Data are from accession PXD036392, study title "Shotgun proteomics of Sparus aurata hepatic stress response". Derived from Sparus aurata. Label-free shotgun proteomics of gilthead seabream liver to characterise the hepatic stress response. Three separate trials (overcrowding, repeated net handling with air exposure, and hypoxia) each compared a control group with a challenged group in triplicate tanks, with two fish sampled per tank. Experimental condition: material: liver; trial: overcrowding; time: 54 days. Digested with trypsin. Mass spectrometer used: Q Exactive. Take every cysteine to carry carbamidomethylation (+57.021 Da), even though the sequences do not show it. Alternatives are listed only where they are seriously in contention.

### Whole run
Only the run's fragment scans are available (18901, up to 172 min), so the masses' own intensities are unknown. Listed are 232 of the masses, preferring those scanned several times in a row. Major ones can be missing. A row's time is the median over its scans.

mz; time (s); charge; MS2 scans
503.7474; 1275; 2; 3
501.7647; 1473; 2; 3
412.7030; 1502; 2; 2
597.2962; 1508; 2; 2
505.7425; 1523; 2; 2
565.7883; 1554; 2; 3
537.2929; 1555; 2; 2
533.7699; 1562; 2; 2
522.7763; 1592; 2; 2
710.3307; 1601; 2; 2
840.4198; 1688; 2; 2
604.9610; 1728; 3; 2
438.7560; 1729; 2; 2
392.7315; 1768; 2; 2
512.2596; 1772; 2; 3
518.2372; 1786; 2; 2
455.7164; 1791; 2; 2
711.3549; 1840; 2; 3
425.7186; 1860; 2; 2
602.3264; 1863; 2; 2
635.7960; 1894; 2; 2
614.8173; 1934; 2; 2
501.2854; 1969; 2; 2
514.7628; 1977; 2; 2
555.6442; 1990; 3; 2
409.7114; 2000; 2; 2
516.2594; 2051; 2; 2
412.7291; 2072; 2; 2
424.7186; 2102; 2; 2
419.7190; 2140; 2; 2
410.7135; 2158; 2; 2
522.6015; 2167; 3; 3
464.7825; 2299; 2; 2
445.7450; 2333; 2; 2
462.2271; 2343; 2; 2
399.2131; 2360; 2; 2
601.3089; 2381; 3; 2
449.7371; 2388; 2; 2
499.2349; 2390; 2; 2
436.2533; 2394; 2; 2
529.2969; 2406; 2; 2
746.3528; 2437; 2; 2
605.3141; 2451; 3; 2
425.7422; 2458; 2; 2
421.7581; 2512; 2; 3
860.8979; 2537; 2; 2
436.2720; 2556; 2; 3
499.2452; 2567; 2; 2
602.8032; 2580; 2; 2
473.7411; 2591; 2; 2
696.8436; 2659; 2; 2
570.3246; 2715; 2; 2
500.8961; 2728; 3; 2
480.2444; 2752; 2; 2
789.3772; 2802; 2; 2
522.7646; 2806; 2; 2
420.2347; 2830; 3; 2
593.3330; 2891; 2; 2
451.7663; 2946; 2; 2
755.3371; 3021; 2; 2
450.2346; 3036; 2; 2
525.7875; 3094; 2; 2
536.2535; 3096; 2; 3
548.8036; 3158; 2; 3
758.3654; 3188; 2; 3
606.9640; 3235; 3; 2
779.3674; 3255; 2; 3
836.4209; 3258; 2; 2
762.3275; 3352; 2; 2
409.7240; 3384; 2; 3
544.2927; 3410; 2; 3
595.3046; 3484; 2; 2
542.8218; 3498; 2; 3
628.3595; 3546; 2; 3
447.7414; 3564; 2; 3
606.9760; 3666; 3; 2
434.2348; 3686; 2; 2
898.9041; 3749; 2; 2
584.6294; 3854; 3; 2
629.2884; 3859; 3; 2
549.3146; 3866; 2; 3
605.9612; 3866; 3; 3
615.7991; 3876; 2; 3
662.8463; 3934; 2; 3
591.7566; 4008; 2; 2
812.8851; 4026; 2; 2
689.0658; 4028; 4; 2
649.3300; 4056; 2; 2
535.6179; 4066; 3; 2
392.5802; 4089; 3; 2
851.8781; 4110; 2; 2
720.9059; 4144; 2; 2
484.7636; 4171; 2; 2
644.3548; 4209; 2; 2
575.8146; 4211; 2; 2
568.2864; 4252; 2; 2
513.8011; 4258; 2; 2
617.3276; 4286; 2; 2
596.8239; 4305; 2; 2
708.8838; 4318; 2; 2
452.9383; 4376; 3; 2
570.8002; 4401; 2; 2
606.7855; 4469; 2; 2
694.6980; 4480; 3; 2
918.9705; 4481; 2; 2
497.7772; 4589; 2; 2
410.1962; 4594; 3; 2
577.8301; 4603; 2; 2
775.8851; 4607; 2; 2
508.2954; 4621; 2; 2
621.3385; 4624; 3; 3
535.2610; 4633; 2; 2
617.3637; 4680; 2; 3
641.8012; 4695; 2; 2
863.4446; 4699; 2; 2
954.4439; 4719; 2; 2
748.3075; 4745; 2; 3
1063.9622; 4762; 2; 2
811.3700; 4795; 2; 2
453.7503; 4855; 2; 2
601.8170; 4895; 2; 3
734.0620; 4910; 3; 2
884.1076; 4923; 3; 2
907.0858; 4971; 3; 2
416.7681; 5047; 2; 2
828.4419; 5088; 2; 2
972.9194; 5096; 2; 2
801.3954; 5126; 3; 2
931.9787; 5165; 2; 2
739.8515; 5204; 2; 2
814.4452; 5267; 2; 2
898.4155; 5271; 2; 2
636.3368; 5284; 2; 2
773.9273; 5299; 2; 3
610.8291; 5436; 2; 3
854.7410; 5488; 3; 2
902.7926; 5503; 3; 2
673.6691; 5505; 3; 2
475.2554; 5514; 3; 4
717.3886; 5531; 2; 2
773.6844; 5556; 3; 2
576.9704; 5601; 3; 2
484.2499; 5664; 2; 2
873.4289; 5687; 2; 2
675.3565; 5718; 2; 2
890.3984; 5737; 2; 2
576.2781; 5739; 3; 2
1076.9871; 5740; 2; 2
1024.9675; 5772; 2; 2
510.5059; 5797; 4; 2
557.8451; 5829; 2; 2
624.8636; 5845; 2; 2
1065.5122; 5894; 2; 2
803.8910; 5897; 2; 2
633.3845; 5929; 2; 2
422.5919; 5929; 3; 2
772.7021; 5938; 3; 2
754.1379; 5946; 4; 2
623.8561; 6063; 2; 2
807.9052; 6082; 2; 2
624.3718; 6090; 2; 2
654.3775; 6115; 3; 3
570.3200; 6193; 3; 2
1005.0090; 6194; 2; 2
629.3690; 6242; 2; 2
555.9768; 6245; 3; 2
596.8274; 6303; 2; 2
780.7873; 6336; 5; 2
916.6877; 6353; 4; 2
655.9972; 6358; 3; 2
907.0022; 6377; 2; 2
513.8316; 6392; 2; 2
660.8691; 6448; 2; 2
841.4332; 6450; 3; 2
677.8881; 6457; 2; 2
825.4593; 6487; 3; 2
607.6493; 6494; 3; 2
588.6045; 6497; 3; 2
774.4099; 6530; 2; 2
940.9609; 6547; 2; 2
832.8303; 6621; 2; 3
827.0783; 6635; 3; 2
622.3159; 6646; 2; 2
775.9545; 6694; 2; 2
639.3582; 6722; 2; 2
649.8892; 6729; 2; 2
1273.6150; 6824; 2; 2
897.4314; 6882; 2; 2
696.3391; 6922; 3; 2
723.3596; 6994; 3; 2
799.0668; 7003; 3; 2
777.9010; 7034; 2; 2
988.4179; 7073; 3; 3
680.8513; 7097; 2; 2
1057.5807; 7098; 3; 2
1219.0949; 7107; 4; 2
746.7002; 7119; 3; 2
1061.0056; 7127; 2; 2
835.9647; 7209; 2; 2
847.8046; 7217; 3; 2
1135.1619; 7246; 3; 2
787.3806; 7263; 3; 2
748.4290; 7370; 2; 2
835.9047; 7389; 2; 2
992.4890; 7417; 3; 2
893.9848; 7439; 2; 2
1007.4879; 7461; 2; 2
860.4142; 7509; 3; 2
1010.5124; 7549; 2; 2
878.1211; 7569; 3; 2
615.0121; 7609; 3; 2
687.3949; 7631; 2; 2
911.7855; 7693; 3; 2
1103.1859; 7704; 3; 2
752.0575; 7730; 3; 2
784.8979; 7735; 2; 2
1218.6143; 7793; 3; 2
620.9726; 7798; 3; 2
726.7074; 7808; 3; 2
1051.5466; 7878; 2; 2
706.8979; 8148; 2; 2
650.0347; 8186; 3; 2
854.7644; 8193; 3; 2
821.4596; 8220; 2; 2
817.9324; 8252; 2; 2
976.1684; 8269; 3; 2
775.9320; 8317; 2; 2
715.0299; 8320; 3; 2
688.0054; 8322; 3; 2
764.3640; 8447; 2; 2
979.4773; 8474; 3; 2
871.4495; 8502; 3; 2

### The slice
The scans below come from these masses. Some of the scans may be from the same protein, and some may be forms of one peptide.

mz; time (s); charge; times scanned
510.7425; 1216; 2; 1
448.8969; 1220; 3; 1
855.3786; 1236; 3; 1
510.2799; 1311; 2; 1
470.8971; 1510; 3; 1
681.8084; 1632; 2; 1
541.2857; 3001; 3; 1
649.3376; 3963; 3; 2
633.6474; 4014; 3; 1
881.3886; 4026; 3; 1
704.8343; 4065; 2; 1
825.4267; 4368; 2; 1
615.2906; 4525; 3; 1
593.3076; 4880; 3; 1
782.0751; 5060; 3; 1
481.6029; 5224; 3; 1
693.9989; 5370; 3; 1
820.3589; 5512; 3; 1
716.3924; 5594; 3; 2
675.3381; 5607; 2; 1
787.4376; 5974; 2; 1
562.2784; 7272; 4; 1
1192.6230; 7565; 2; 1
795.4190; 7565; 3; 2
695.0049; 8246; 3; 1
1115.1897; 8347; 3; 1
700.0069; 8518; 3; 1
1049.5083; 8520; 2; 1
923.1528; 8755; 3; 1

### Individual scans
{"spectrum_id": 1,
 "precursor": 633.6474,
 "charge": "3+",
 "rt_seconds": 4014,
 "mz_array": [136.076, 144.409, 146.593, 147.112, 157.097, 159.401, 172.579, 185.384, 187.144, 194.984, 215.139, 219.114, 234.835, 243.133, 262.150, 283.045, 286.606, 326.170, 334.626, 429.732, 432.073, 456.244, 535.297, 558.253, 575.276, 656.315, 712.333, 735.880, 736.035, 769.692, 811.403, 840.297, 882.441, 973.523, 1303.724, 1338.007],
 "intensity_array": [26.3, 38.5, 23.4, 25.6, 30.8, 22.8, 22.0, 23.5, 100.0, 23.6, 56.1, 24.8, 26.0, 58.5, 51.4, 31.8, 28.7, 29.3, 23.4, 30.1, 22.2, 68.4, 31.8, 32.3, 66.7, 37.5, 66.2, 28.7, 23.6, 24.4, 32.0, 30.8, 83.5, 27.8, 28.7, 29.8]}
Matches:
1. IETMLGDSAVAVHPTDSR 90%
Peaks accounted for: a_2 215.139, b_2 243.133, y_2 262.150, b_3-H2O 326.170, y_5-NH3 558.253, y_5 575.276, y_13²⁺ 656.315, y_6 712.333, y_7 811.403, y_8 882.441

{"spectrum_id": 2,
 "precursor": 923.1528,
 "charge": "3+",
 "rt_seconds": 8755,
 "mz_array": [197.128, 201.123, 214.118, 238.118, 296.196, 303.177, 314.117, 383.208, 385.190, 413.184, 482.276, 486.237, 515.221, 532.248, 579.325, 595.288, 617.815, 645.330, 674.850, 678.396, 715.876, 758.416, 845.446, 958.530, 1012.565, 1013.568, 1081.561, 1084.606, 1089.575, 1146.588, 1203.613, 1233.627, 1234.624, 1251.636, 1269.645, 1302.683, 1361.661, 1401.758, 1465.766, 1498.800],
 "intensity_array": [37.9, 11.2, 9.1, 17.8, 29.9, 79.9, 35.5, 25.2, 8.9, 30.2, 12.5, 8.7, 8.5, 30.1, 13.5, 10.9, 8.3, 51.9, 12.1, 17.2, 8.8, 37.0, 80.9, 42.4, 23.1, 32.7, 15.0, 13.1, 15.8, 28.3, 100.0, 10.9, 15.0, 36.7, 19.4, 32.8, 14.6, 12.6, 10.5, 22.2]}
Matches:
1. VPVPWVSGTSASTPVVGGMLSLINDQR 99%
Peaks accounted for: b_2 197.128, int(LS) 201.123, int(VGG) 214.118, b_3 296.196, y_2 303.177, int(VPW) 383.208, int(VPWV) 482.276, y_4-NH3 515.221, y_4 532.248, b_5 579.325, y_5 645.330, b_6 678.396, y_6 758.416, y_7 845.446, y_8 958.530, b_11 1081.561, y_9 1089.575, y_10 1146.588, y_11 1203.613, b_13-H2O 1251.636, b_13 1269.645, y_12 1302.683, y_13 1401.758, b_15 1465.766, y_14 1498.800

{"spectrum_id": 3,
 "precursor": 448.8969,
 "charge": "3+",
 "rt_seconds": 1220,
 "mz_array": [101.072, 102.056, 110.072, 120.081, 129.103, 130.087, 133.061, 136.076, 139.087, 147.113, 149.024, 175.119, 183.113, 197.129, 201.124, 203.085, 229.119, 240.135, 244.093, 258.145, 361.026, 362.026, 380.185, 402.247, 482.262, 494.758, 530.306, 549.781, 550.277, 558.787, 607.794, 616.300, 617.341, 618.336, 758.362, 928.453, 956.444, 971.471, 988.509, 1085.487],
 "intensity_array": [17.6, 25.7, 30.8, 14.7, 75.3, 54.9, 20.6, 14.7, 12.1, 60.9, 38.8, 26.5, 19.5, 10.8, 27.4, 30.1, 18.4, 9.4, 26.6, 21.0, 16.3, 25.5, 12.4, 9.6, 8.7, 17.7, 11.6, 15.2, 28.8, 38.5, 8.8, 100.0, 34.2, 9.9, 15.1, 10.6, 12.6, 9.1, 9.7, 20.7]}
Matches:
1. IDQLERENAEK 90%
Peaks accounted for: imm Q 101.072, imm E 102.056, y_1-H2O 129.103, y_1-NH3 130.087, y_1 147.113, a_2 201.124, b_2 229.119, int(DQ) 244.093, y_2-H2O 258.145, y_8²⁺ 494.758, y_9-H2O²⁺ 549.781, y_9-NH3²⁺ 550.277, y_9²⁺ 558.787, y_10-NH3²⁺ 607.794, y_10²⁺ 616.300, y_8 988.509

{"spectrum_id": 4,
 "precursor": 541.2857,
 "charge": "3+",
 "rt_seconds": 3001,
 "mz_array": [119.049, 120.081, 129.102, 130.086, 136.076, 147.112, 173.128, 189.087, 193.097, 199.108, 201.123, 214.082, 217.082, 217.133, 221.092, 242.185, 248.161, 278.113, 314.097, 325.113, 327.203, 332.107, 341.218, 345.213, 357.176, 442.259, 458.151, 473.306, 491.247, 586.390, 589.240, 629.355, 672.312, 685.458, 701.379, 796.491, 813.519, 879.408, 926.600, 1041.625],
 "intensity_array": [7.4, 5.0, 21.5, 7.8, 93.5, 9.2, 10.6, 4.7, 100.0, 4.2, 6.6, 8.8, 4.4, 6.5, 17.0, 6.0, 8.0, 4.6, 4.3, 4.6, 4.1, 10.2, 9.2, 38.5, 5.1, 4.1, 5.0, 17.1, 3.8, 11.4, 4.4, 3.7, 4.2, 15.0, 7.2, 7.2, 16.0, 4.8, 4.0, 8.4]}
Matches:
1. GYGSSEDIQVLKPTK 99%
Peaks accounted for: y_1-H2O 129.102, y_1-NH3 130.086, imm Y 136.076, y_1 147.112, int(SE-CO) 189.087, a_2 193.097, int(PT) 199.108, int(SE) 217.082, b_2 221.092, int(LK) 242.185, y_2 248.161, b_3 278.113, int(SED-H2O) 314.097, y_3-H2O 327.203, int(SED) 332.107, int(IQV) 341.218, y_3 345.213, int(DIQ) 357.176, y_4 473.306, y_5 586.390, y_11²⁺ 629.355, y_6 685.458, y_13²⁺ 701.379, y_7-NH3 796.491, y_7 813.519, y_8 926.600, y_9 1041.625

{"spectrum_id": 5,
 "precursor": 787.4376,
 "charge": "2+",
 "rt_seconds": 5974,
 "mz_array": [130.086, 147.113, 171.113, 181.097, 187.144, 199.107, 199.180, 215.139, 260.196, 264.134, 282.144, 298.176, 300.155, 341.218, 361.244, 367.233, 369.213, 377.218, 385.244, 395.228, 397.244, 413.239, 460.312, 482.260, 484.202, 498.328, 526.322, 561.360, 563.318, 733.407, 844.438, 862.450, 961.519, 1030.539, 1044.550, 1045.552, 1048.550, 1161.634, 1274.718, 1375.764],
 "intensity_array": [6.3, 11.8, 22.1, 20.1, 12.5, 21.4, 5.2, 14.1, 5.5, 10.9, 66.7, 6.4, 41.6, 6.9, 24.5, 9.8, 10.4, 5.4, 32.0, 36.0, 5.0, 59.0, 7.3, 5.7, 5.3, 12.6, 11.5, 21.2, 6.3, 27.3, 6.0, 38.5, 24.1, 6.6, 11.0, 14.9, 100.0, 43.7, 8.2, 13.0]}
Matches:
1. PTTLISVEGDTVTLK 99%
Peaks accounted for: y_1-NH3 130.086, y_1 147.113, a_2 171.113, b_2-H2O 181.097, int(TL-CO) 187.144, b_2 199.107, int(TL) 215.139, y_2 260.196, b_3-H2O 282.144, b_3 300.155, y_3 361.244, a_4 385.244, b_4-H2O 395.228, b_4 413.239, y_4 460.312, a_5 498.328, b_5 526.322, y_5 561.360, y_7 733.407, y_8-H2O 844.438, y_8 862.450, y_9 961.519, y_10-H2O 1030.539, y_10 1048.550, y_11 1161.634, y_12 1274.718, y_13 1375.764

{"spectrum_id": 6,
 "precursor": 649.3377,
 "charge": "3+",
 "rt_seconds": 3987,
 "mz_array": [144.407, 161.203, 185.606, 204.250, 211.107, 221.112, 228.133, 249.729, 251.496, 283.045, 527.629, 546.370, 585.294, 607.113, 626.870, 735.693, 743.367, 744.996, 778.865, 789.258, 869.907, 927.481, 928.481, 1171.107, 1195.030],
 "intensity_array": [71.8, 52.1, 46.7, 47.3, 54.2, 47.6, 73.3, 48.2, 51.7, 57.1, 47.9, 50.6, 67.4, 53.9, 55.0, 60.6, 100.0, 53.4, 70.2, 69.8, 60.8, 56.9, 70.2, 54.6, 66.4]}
Matches:
1. VQASLSANTFAITGHAETK 60%
Peaks accounted for: b_2-NH3 211.107, b_2 228.133, y_5 585.294, y_7 743.367, y_9 927.481

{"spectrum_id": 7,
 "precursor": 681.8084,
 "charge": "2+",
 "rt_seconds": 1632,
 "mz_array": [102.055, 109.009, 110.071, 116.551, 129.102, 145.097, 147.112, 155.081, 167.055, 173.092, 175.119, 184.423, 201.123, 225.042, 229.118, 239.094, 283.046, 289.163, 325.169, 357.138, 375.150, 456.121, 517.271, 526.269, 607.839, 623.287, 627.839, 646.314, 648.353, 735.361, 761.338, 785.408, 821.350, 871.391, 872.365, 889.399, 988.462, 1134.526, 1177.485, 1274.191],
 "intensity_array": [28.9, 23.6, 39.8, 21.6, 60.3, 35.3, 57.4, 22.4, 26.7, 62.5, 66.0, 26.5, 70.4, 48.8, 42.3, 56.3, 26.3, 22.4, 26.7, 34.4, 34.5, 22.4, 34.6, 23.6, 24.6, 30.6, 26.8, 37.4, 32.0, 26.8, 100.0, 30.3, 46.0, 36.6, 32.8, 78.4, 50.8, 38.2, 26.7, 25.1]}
Matches:
1. ATSDVQDEVQDR 99%
Peaks accounted for: imm E 102.055, a_2 145.097, b_2-H2O 155.081, b_2 173.092, y_1 175.119, int(EV-CO) 201.123, int(EV) 229.118, b_4-H2O 357.138, b_4 375.150, y_4 517.271, y_5 646.314, y_6 761.338, y_7-H2O 871.391, y_7-NH3 872.365, y_7 889.399, y_8 988.462

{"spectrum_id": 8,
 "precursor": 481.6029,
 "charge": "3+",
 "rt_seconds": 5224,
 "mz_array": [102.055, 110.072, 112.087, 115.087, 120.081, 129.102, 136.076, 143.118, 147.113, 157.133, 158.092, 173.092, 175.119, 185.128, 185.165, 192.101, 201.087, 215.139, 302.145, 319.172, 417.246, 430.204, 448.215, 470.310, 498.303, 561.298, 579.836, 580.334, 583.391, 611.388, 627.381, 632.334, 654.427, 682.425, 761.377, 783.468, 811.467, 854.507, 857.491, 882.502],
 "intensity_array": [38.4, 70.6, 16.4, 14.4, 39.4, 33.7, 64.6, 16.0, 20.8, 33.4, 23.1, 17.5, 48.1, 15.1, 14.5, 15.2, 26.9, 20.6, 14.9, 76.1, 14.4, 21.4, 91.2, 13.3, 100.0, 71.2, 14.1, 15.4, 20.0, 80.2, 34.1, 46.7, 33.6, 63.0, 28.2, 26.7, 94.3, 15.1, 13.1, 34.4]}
Matches:
1. RLVELAEALESGR 99%
Peaks accounted for: imm E 102.055, imm R-NH3 112.087, int(LA-CO) 157.133, y_1-NH3 158.092, int(AE-CO) 173.092, y_1 175.119, int(LA) 185.128, int(AE) 201.087, y_3-NH3 302.145, y_3 319.172, y_4-H2O 430.204, y_4 448.215, a_4 470.310, b_4 498.303, y_5 561.298, a_5 583.391, b_5 611.388, y_6 632.334, a_6 654.427, b_6 682.425, y_7 761.377, a_7 783.468, b_7 811.467, a_8 854.507, b_8 882.502

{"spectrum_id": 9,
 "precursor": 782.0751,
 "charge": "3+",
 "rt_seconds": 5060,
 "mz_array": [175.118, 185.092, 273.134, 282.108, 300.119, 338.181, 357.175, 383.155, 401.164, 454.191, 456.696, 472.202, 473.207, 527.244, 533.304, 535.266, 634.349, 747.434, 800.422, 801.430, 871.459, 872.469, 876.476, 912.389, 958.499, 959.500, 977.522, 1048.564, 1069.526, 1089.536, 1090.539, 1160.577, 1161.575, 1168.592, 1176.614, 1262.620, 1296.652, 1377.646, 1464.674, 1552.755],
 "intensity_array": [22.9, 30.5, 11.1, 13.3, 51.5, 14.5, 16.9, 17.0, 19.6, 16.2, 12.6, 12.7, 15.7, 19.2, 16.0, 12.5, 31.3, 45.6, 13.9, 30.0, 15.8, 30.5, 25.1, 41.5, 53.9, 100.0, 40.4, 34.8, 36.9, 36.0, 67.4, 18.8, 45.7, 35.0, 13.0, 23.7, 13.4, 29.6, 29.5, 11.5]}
Matches:
1. IDQLERENAVQATELTSLGTR 99%
Peaks accounted for: y_1 175.118, b_3 357.175, y_5 533.304, b_9²⁺ 535.266, y_6 634.349, y_7 747.434, y_8 876.476, y_9 977.522, y_10 1048.564, b_9 1069.526, b_10 1168.592, y_11 1176.614, b_11 1296.652

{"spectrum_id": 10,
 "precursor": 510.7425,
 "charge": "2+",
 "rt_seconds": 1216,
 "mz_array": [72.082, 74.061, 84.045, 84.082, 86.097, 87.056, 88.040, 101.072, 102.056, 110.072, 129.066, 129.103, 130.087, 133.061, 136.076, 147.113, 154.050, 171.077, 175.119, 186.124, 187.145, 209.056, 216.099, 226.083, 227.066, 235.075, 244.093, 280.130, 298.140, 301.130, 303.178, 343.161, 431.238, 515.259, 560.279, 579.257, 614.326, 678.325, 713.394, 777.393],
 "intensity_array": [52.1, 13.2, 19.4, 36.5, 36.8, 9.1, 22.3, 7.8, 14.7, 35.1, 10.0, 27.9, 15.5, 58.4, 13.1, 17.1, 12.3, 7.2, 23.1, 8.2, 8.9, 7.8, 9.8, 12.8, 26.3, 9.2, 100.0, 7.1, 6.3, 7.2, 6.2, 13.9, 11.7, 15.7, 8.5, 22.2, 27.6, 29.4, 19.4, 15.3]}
Matches:
1. DQVVEM(ox)QR 99%
Peaks accounted for: imm V 72.082, imm E-H2O 84.045, a_1 88.040, imm Q 101.072, imm E 102.056, y_1 175.119, a_2 216.099, b_2-H2O 226.083, b_2-NH3 227.066, b_2 244.093, y_2 303.178, b_3 343.161, y_4-CH4SO 515.259, y_4 579.257, y_5-CH4SO 614.326, y_5 678.325, y_6-CH4SO 713.394, y_6 777.393

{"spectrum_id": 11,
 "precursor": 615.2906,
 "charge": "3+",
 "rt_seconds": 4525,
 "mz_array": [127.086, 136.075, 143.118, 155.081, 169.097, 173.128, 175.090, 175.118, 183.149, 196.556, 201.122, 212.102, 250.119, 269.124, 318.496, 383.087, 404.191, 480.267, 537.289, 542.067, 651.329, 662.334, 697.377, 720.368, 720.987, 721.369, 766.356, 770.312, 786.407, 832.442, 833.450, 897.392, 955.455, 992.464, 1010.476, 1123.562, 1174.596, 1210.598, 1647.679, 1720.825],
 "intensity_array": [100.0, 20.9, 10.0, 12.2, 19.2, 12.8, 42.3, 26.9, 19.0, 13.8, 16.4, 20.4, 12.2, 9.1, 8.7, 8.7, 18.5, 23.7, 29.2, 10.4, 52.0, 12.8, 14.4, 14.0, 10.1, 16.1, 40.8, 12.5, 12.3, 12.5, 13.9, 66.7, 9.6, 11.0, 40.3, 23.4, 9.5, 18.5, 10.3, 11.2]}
Matches:
1. AMGPNYSIIMDNGPAHR 99%
Peaks accounted for: int(GP-CO) 127.086, imm Y 136.075, int(GP) 155.081, int(PA) 169.097, int(SI-CO) 173.128, a_2 175.090, y_1 175.118, int(SI) 201.122, int(PN) 212.102, int(GPN) 269.124, y_4 480.267, y_5 537.289, y_6 651.329, y_7 766.356, y_8 897.392, y_9-H2O 992.464, y_9 1010.476, y_10 1123.562, y_11 1210.598

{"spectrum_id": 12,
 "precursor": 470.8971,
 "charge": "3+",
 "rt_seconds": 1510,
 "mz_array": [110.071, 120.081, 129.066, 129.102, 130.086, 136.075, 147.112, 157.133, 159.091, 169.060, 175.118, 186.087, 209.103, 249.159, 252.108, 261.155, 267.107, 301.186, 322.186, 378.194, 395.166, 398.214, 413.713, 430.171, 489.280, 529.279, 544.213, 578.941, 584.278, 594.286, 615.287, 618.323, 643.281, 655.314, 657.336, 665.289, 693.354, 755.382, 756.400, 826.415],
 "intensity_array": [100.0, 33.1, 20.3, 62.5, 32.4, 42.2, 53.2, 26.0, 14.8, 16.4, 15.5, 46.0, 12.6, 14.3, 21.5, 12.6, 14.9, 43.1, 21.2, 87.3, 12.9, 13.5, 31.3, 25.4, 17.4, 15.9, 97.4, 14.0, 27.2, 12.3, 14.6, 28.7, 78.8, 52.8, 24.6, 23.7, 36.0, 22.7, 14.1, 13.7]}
Matches:
1. (fo)-TYHNVIAGEHNK 85%
Peaks accounted for: imm H 110.071, int(AG) 129.066, y_1-H2O 129.102, y_1-NH3 130.086, imm Y 136.075, y_1 147.112, int(HN) 252.108, y_2 261.155, int(EH) 267.107, int(AGEH) 395.166, y_3 398.214, b_3 430.171, b_4 544.213, y_5 584.278, a_5 615.287, b_5 643.281, y_6 655.314

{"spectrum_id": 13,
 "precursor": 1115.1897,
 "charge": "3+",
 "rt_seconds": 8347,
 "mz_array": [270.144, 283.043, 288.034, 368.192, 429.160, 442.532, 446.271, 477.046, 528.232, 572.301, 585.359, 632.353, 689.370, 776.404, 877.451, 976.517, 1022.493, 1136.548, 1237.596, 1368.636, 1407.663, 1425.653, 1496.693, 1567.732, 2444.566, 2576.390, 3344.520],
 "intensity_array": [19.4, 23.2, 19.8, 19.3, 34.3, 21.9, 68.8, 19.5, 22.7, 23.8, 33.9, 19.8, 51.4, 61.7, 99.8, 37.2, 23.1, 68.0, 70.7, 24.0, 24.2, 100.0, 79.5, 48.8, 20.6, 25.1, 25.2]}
Matches:
1. LGTNVSPVCLAGTNDNYAAGMTCVTSGWGLTR 90%
Peaks accounted for: b_4-H2O 368.192, y_4 446.271, b_6 572.301, y_5 632.353, y_6 689.370, y_7 776.404, y_8 877.451, y_9 976.517, y_10 1136.548, y_11 1237.596, y_12 1368.636, y_13 1425.653, y_14 1496.693, y_15 1567.732

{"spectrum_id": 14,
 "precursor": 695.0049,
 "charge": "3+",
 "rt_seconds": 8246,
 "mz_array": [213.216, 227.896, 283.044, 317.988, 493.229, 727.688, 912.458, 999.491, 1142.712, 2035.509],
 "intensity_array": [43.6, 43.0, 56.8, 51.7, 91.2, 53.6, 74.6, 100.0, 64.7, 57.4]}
Matches:
1. VTYEVTDYISGGGFSNVFK 60%
Peaks accounted for: b_4 493.229, y_9 912.458, y_10 999.491

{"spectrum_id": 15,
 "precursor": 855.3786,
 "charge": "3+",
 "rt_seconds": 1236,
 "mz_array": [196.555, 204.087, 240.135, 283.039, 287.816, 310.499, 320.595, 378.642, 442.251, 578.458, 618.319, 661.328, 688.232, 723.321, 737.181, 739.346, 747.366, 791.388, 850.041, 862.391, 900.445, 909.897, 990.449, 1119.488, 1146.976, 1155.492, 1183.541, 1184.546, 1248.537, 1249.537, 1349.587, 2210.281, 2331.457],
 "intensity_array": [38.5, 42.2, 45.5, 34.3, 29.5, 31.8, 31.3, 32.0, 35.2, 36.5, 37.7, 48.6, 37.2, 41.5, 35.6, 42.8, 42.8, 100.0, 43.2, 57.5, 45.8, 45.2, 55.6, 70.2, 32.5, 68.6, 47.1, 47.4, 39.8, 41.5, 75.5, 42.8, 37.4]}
Matches:
1. KQEEAEGEADKTEEQDEEAGSVR 90%
Peaks accounted for: b_2-NH3 240.135, y_6 618.319, b_13²⁺ 723.321, y_13²⁺ 739.346, y_7 747.366, y_8 862.391, y_9 990.449, y_10 1119.488, y_11 1248.537, y_11 isotope 1249.537, y_12 1349.587

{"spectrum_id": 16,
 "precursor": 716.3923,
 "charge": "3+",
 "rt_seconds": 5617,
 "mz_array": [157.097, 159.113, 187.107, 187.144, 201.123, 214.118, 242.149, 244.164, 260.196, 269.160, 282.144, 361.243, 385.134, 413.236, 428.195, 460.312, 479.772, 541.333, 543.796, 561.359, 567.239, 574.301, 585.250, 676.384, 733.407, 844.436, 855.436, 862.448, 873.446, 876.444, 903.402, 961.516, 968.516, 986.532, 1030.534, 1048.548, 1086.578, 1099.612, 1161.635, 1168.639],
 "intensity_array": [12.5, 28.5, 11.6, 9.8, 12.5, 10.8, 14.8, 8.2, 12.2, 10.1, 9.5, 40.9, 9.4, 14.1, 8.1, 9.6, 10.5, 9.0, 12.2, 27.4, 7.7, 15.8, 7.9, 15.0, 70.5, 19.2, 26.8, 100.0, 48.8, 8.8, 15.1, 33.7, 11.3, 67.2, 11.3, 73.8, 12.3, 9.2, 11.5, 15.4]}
Against scan 5, this peptide measures about 573.29 Da heavier. Recurring here: that scan's y_3, y_4, y_5, y_7, y_8, y_9, y_10 and y_11. Moved by the same mass: scan 5's b_3 to 873.446 (b_9 here), b_4 to 986.532 (b_10 here), b_5 to 1099.612 (b_11 here).
Matches:
1. VGGMTKPTTLISVEGDTVTLK 99%
Peaks accounted for: b_2 157.097, int(SV-CO) 159.113, int(SV) 187.107, int(IS) 201.123, b_3 214.118, y_2 260.196, y_3 361.243, int(PTTL) 413.236, b_5-H2O 428.195, y_4 460.312, y_5 561.359, b_6 574.301, y_6 676.384, y_7 733.407, b_17²⁺ 844.436, b_9-H2O 855.436, y_8 862.448, b_9 873.446, y_9 961.516, b_10-H2O 968.516, b_10 986.532, y_10-H2O 1030.534, y_10 1048.548, b_11 1099.612, y_11 1161.635, b_12-H2O 1168.639

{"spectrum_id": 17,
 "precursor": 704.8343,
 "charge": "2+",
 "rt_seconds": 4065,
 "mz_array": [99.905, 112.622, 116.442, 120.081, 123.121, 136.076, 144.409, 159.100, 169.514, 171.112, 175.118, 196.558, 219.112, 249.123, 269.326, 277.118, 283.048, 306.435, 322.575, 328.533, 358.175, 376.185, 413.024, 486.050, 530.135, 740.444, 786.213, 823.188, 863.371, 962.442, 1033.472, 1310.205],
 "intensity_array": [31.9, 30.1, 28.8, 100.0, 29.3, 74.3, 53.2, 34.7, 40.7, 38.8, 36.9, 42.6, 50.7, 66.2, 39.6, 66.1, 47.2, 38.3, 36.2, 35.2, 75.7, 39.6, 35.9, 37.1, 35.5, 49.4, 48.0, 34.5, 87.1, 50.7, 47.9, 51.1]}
Matches:
1. EFVAVTDVDEER 90%
Peaks accounted for: imm F 120.081, y_1 175.118, a_2 249.123, b_2 277.118, b_3-H2O 358.175, b_3 376.185, y_7 863.371, y_8 962.442, y_9 1033.472

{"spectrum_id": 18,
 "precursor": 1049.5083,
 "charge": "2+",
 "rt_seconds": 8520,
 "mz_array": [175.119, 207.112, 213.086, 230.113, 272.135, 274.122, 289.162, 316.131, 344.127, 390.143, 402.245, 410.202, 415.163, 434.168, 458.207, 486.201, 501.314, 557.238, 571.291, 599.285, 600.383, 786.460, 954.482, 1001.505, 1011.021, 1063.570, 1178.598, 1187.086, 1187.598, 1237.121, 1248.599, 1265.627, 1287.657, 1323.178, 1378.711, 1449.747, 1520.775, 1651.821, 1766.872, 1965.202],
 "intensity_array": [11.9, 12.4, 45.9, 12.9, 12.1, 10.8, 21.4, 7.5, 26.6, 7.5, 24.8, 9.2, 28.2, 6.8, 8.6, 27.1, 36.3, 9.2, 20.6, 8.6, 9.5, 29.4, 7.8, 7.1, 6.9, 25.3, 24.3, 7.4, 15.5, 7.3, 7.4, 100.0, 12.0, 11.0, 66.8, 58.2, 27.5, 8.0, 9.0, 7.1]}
Matches:
1. AYPDMAALSDNYWVVINR 99%
Peaks accounted for: y_1 175.119, a_2 207.112, int(PD) 213.086, y_2-NH3 272.135, int(MAA) 274.122, y_2 289.162, int(PDM) 344.127, y_3 402.245, int(PDMA) 415.163, int(PDMAA) 486.201, y_4 501.314, int(PDMAAL) 599.285, y_5 600.383, y_6 786.460, y_8 1063.570, y_9 1178.598, y_10-NH3 1248.599, y_10 1265.627, y_11 1378.711, y_12 1449.747, y_13 1520.775, y_14 1651.821, y_15 1766.872

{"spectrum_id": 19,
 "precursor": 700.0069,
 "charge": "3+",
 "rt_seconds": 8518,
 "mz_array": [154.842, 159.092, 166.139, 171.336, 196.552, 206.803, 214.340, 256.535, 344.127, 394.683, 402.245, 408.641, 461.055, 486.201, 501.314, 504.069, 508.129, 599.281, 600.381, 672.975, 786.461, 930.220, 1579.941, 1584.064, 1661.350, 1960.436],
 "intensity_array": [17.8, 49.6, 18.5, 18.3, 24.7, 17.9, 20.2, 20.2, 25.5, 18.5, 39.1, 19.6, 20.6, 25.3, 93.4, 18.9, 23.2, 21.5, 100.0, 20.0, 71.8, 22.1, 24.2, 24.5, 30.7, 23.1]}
The same neutral mass as scan 18, at another charge and at about the same time. Recurring here: scan 18's y_3, y_4, y_5 and y_6.
Matches:
1. AYPDMAALSDNYWVVINR 60%
Peaks accounted for: imm W 159.092, int(PDM) 344.127, y_3 402.245, int(PDMAA) 486.201, y_4 501.314, int(PDMAAL) 599.281, y_5 600.381, y_6 786.461

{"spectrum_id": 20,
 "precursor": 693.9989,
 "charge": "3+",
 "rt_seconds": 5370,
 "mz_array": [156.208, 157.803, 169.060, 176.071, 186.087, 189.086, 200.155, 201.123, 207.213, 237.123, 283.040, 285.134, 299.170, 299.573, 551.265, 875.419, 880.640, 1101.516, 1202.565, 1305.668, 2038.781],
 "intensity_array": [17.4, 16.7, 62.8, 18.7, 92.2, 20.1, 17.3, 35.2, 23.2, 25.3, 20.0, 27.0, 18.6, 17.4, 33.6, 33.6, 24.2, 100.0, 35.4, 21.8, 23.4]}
Matches:
1. GQLSTYDITPEETVDHFK 90%
Peaks accounted for: b_2-NH3 169.060, b_2 186.087, int(ST) 189.086, int(LS) 201.123, int(HF) 285.134, b_3 299.170, y_9²⁺ 551.265, y_7 875.419, y_9 1101.516, y_10 1202.565

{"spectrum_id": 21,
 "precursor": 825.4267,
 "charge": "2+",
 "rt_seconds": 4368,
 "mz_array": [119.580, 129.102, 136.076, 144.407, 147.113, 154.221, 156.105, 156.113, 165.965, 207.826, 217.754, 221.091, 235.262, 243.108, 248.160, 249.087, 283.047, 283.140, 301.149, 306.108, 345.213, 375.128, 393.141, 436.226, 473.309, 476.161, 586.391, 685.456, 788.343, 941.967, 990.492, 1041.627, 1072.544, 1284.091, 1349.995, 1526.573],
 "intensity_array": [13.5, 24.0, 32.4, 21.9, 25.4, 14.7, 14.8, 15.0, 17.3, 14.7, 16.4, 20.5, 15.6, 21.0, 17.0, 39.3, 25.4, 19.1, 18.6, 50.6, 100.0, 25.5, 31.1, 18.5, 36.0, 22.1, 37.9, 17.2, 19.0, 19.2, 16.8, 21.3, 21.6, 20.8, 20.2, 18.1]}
Relative to scan 4, this peptide measures about 28.00 Da heavier. Shared peaks include that scan's y_1, y_2, y_3, y_4, y_5, y_6 and y_9. Shifted by that mass: scan 4's b_3 to 306.108.
Matches:
1. (fo)-GYGSSEDIQVLKPTK 85%
Peaks accounted for: y_1-H2O 129.102, imm Y 136.076, y_1 147.113, a_2 221.091, y_2 248.160, b_2 249.087, b_3 306.108, y_3 345.213, b_4-H2O 375.128, b_4 393.141, y_4 473.309, y_5 586.391, y_6 685.456, y_9 1041.627

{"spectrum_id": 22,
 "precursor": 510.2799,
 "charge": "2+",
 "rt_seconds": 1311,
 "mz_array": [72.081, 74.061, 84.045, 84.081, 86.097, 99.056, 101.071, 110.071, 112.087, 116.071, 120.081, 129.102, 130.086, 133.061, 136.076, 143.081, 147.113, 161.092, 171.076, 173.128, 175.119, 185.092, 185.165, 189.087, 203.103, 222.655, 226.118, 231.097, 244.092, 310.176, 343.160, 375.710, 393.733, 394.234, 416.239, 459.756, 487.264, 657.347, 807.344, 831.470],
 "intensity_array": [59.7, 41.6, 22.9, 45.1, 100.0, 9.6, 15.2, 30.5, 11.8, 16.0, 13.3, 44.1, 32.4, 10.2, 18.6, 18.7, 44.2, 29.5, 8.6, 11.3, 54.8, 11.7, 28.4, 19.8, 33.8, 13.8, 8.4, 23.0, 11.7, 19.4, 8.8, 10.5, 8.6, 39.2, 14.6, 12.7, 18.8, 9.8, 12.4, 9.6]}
Matches:
1. TSTGHLIYK 98%
Peaks accounted for: a_1 74.061, imm K-NH3 84.081, imm L/I 86.097, imm H 110.071, y_1-H2O 129.102, y_1-NH3 130.086, imm Y 136.076, y_1 147.113, a_2 161.092, b_2-H2O 171.076, b_2 189.087, y_2 310.176, y_7²⁺ 416.239, y_8²⁺ 459.756, y_7 831.470

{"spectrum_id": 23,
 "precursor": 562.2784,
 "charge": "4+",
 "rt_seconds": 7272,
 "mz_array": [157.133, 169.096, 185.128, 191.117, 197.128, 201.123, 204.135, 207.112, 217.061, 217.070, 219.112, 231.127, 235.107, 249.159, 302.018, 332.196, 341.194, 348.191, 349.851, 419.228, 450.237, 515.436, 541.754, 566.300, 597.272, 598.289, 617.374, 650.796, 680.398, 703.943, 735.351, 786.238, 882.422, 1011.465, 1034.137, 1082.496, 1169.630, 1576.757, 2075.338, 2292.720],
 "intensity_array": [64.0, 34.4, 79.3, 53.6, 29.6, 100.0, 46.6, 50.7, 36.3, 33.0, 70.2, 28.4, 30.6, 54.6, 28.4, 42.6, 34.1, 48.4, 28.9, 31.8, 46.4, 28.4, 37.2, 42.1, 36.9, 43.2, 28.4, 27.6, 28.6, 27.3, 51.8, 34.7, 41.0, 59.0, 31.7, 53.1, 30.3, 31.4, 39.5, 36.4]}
Matches:
1. LAFAYLEDLQAEFHEQHGK 99%
Peaks accounted for: a_2 157.133, b_2 185.128, y_2 204.135, b_3 332.196, y_3 341.194, int(AYL) 348.191, y_9²⁺ 541.754, b_5 566.300, y_10-NH3²⁺ 597.272, y_5 598.289, y_6 735.351, y_7 882.422, y_8 1011.465, y_9 1082.496

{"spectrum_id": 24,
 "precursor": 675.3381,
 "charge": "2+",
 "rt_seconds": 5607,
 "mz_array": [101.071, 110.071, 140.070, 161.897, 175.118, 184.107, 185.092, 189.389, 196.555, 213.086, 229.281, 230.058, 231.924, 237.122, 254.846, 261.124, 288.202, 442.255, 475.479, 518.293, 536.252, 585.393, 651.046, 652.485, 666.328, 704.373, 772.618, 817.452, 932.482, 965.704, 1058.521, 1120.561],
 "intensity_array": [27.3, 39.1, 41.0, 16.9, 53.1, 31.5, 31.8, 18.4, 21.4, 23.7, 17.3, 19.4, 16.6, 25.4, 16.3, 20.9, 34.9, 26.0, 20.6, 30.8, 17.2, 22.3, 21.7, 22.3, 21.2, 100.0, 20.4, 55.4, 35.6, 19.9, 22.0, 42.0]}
Matches:
1. QTTSDIWTELR 99%
Peaks accounted for: a_1 101.071, y_1 175.118, b_2-NH3 213.086, y_2 288.202, y_4 518.293, p-H2O²⁺ 666.328, y_5 704.373, y_6 817.452, y_7 932.482, y_9 1120.561

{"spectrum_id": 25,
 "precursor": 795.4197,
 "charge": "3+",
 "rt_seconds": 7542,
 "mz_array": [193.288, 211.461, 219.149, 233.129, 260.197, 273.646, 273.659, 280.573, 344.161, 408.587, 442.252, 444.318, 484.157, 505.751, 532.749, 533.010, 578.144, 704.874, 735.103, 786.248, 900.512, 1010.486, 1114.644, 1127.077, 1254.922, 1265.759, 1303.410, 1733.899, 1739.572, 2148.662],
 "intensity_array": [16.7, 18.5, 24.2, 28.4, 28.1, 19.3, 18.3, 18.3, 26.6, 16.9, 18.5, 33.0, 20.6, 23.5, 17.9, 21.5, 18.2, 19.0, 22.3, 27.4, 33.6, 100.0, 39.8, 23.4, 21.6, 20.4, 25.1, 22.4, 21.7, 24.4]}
Matches:
1. VFTHPQWNPYTINNDIALIK 90%
Peaks accounted for: a_2 219.149, y_2 260.197, y_8-NH3²⁺ 442.252, y_4 444.318, b_8²⁺ 505.751, y_8 900.512, b_8 1010.486, y_10 1114.644

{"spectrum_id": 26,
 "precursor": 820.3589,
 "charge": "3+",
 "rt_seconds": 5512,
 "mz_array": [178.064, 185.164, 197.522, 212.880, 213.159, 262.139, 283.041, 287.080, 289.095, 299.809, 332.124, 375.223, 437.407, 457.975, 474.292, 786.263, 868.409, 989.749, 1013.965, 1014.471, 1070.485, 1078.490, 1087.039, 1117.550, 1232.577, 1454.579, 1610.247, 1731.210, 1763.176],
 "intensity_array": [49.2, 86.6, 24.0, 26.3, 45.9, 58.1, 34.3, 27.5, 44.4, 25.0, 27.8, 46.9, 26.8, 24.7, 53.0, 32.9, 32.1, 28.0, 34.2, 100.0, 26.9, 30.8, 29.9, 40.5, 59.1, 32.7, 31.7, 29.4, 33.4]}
Matches:
1. GSCQGYAEFQVDHEDYVVLDK 90%
Peaks accounted for: y_2 262.139, b_3-H2O 287.080, y_3 375.223, y_4 474.292, y_14²⁺ 868.409, y_17²⁺ 1013.965, y_9 1117.550, y_10 1232.577

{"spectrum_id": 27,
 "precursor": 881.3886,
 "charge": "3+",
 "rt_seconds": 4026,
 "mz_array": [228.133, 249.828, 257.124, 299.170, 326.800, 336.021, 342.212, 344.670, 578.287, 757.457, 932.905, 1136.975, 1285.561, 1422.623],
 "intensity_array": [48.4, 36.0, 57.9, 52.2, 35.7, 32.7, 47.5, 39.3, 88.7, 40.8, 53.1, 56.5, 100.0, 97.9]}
Matches:
1. GGIAAYNMGDGNVHSYENVDGSTTGR 90%
Peaks accounted for: b_3 228.133, b_4 299.170, y_6 578.287, y_18²⁺ 932.905, y_21²⁺ 1136.975, y_12 1285.561, y_13 1422.623

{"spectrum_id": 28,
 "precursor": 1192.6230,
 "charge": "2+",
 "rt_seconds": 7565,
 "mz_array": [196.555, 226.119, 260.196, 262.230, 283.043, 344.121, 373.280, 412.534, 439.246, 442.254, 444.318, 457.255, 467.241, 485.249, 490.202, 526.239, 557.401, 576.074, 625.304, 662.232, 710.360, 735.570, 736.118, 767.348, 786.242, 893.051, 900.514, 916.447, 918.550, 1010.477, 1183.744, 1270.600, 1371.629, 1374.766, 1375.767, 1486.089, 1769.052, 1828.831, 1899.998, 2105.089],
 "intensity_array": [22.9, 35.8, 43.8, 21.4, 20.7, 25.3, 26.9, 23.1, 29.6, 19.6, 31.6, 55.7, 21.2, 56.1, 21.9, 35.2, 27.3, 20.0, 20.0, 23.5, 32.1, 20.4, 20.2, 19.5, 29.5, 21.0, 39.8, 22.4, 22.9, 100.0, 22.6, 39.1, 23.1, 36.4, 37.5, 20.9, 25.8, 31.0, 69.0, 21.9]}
The same neutral mass as scan 25, in a different charge state and at about the same time. Shared peaks include scan 25's b_8, y_2, y_4 and y_8.
Matches:
1. VFTHPQWNPYTINNDIALIK 99%
Peaks accounted for: int(PQ) 226.119, y_2 260.196, int(NND) 344.121, y_3 373.280, y_4 444.318, a_4 457.255, b_4-H2O 467.241, b_4 485.249, int(PQWN) 526.239, y_5 557.401, b_6 710.360, y_8 900.514, b_8 1010.477, b_10 1270.600, y_12 1374.766, y_12 isotope 1375.767, y_16 1899.998

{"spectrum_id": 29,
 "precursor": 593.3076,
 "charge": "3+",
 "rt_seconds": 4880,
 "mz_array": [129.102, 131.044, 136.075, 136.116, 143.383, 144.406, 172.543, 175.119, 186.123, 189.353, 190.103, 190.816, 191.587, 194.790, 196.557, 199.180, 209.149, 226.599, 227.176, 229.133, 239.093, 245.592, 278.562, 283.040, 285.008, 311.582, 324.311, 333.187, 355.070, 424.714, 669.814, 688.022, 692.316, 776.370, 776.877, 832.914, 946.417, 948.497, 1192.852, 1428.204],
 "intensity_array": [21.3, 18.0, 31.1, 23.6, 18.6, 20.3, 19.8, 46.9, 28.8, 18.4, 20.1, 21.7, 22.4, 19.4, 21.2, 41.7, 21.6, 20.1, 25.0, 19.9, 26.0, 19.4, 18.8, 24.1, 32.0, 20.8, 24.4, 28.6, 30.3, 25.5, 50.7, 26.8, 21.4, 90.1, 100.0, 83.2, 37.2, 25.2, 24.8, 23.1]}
Matches:
1. ILNVFEVDRETEGTR 99%
Peaks accounted for: y_1 175.119, a_2 199.180, b_2 227.176, y_3 333.187, y_7²⁺ 424.714, y_11²⁺ 669.814, y_6 692.316, y_13²⁺ 776.370, y_13²⁺ isotope 776.877, y_14²⁺ 832.914, y_8-NH3 946.417

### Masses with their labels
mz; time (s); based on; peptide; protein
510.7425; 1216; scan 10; DQVVEM(ox)QR; fga
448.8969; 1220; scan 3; IDQLERENAEK; C1q domain-containing protein (A0A671X089)
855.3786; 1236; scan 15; KQEEAEGEADKTEEQDEEAGSVR; UFL1
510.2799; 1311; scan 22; TSTGHLIYK; Elongation factor 1-alpha (A0A671YVJ2)
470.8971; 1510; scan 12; (fo)-TYHNVIAGEHNK; chymotrypsin (Q4QY74)
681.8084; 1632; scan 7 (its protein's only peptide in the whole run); ATSDVQDEVQDR; plekha6 (rests on one peptide)
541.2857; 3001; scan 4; GYGSSEDIQVLKPTK; chymotrypsin (Q4QY74)
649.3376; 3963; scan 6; VQASLSANTFAITGHAETK (uncertain); btf3l4, if the peptide is right
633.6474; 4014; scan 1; IETMLGDSAVAVHPTDSR; VARS1
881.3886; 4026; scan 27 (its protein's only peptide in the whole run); GGIAAYNMGDGNVHSYENVDGSTTGR; Lysozyme g (A0A671VPW1) (rests on one peptide)
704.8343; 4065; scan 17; EFVAVTDVDEER; NSFL1C
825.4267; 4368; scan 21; (fo)-GYGSSEDIQVLKPTK; chymotrypsin (Q4QY74)
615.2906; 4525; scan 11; AMGPNYSIIMDNGPAHR; Zgc:152830 (A0A671U9K6)
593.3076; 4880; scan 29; ILNVFEVDRETEGTR; PARP3
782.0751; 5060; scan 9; IDQLERENAVQATELTSLGTR; a variant or close relative of C1q domain-containing protein (A0A671X089)
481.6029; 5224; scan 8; RLVELAEALESGR; Zgc:152830 (A0A671U9K6)
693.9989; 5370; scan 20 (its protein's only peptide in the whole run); GQLSTYDITPEETVDHFK; ISG15 ubiquitin like modifier (A0A671XAL2) (rests on one peptide)
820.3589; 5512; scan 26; GSCQGYAEFQVDHEDYVVLDK; fga
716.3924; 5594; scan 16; VGGMTKPTTLISVEGDTVTLK; H-FABP
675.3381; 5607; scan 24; QTTSDIWTELR; a variant or close relative of C1q domain-containing protein (A0A671X089)
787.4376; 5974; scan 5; PTTLISVEGDTVTLK; H-FABP
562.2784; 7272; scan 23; LAFAYLEDLQAEFHEQHGK; SEC22B
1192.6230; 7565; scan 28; VFTHPQWNPYTINNDIALIK; chymotrypsin (Q4QY74)
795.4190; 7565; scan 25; VFTHPQWNPYTINNDIALIK; chymotrypsin (Q4QY74)
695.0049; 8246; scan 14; VTYEVTDYISGGGFSNVFK (uncertain); TPP1, if the peptide is right
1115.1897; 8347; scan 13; LGTNVSPVCLAGTNDNYAAGMTCVTSGWGLTR; chymotrypsin (Q4QY74)
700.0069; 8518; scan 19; AYPDMAALSDNYWVVINR (uncertain); TPP1, if the peptide is right
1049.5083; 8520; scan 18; AYPDMAALSDNYWVVINR; TPP1
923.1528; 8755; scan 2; VPVPWVSGTSASTPVVGGMLSLINDQR; TPP1

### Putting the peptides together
- Scans 2 and 18: 2 peptides of Tripeptidyl-peptidase 1 (TPP1, A0A671XNG4). These scans cover residues 458-502 of its 573 residues. Scans 14 and 19 may belong here too.
- Scans 3, 9 and 24: 3 peptides of C1q domain-containing protein (A0A671X089) or of its close relatives.
- Scans 4, 12, 13, 21, 25 and 28: 4 peptides of chymotrypsin (Q4QY74). These scans cover residues 39-85 and 92-123 of its 223 residues.
- Scans 5 and 16: 2 peptides of Cellular retinoic acid-binding protein 1 (H-FABP, M9P0N9). These scans cover residues 33-53 of its 133 residues.
- Scans 8 and 11: 2 peptides of Zgc:152830 (zgc:152830, A0A671U9K6). These scans cover residues 165-177 and 386-402 of its 517 residues.
- Scans 10 and 26: 2 peptides of Fibrinogen alpha chain (fga, A0A671UFZ0). These scans cover residues 187-194 and 208-228 of its 723 residues.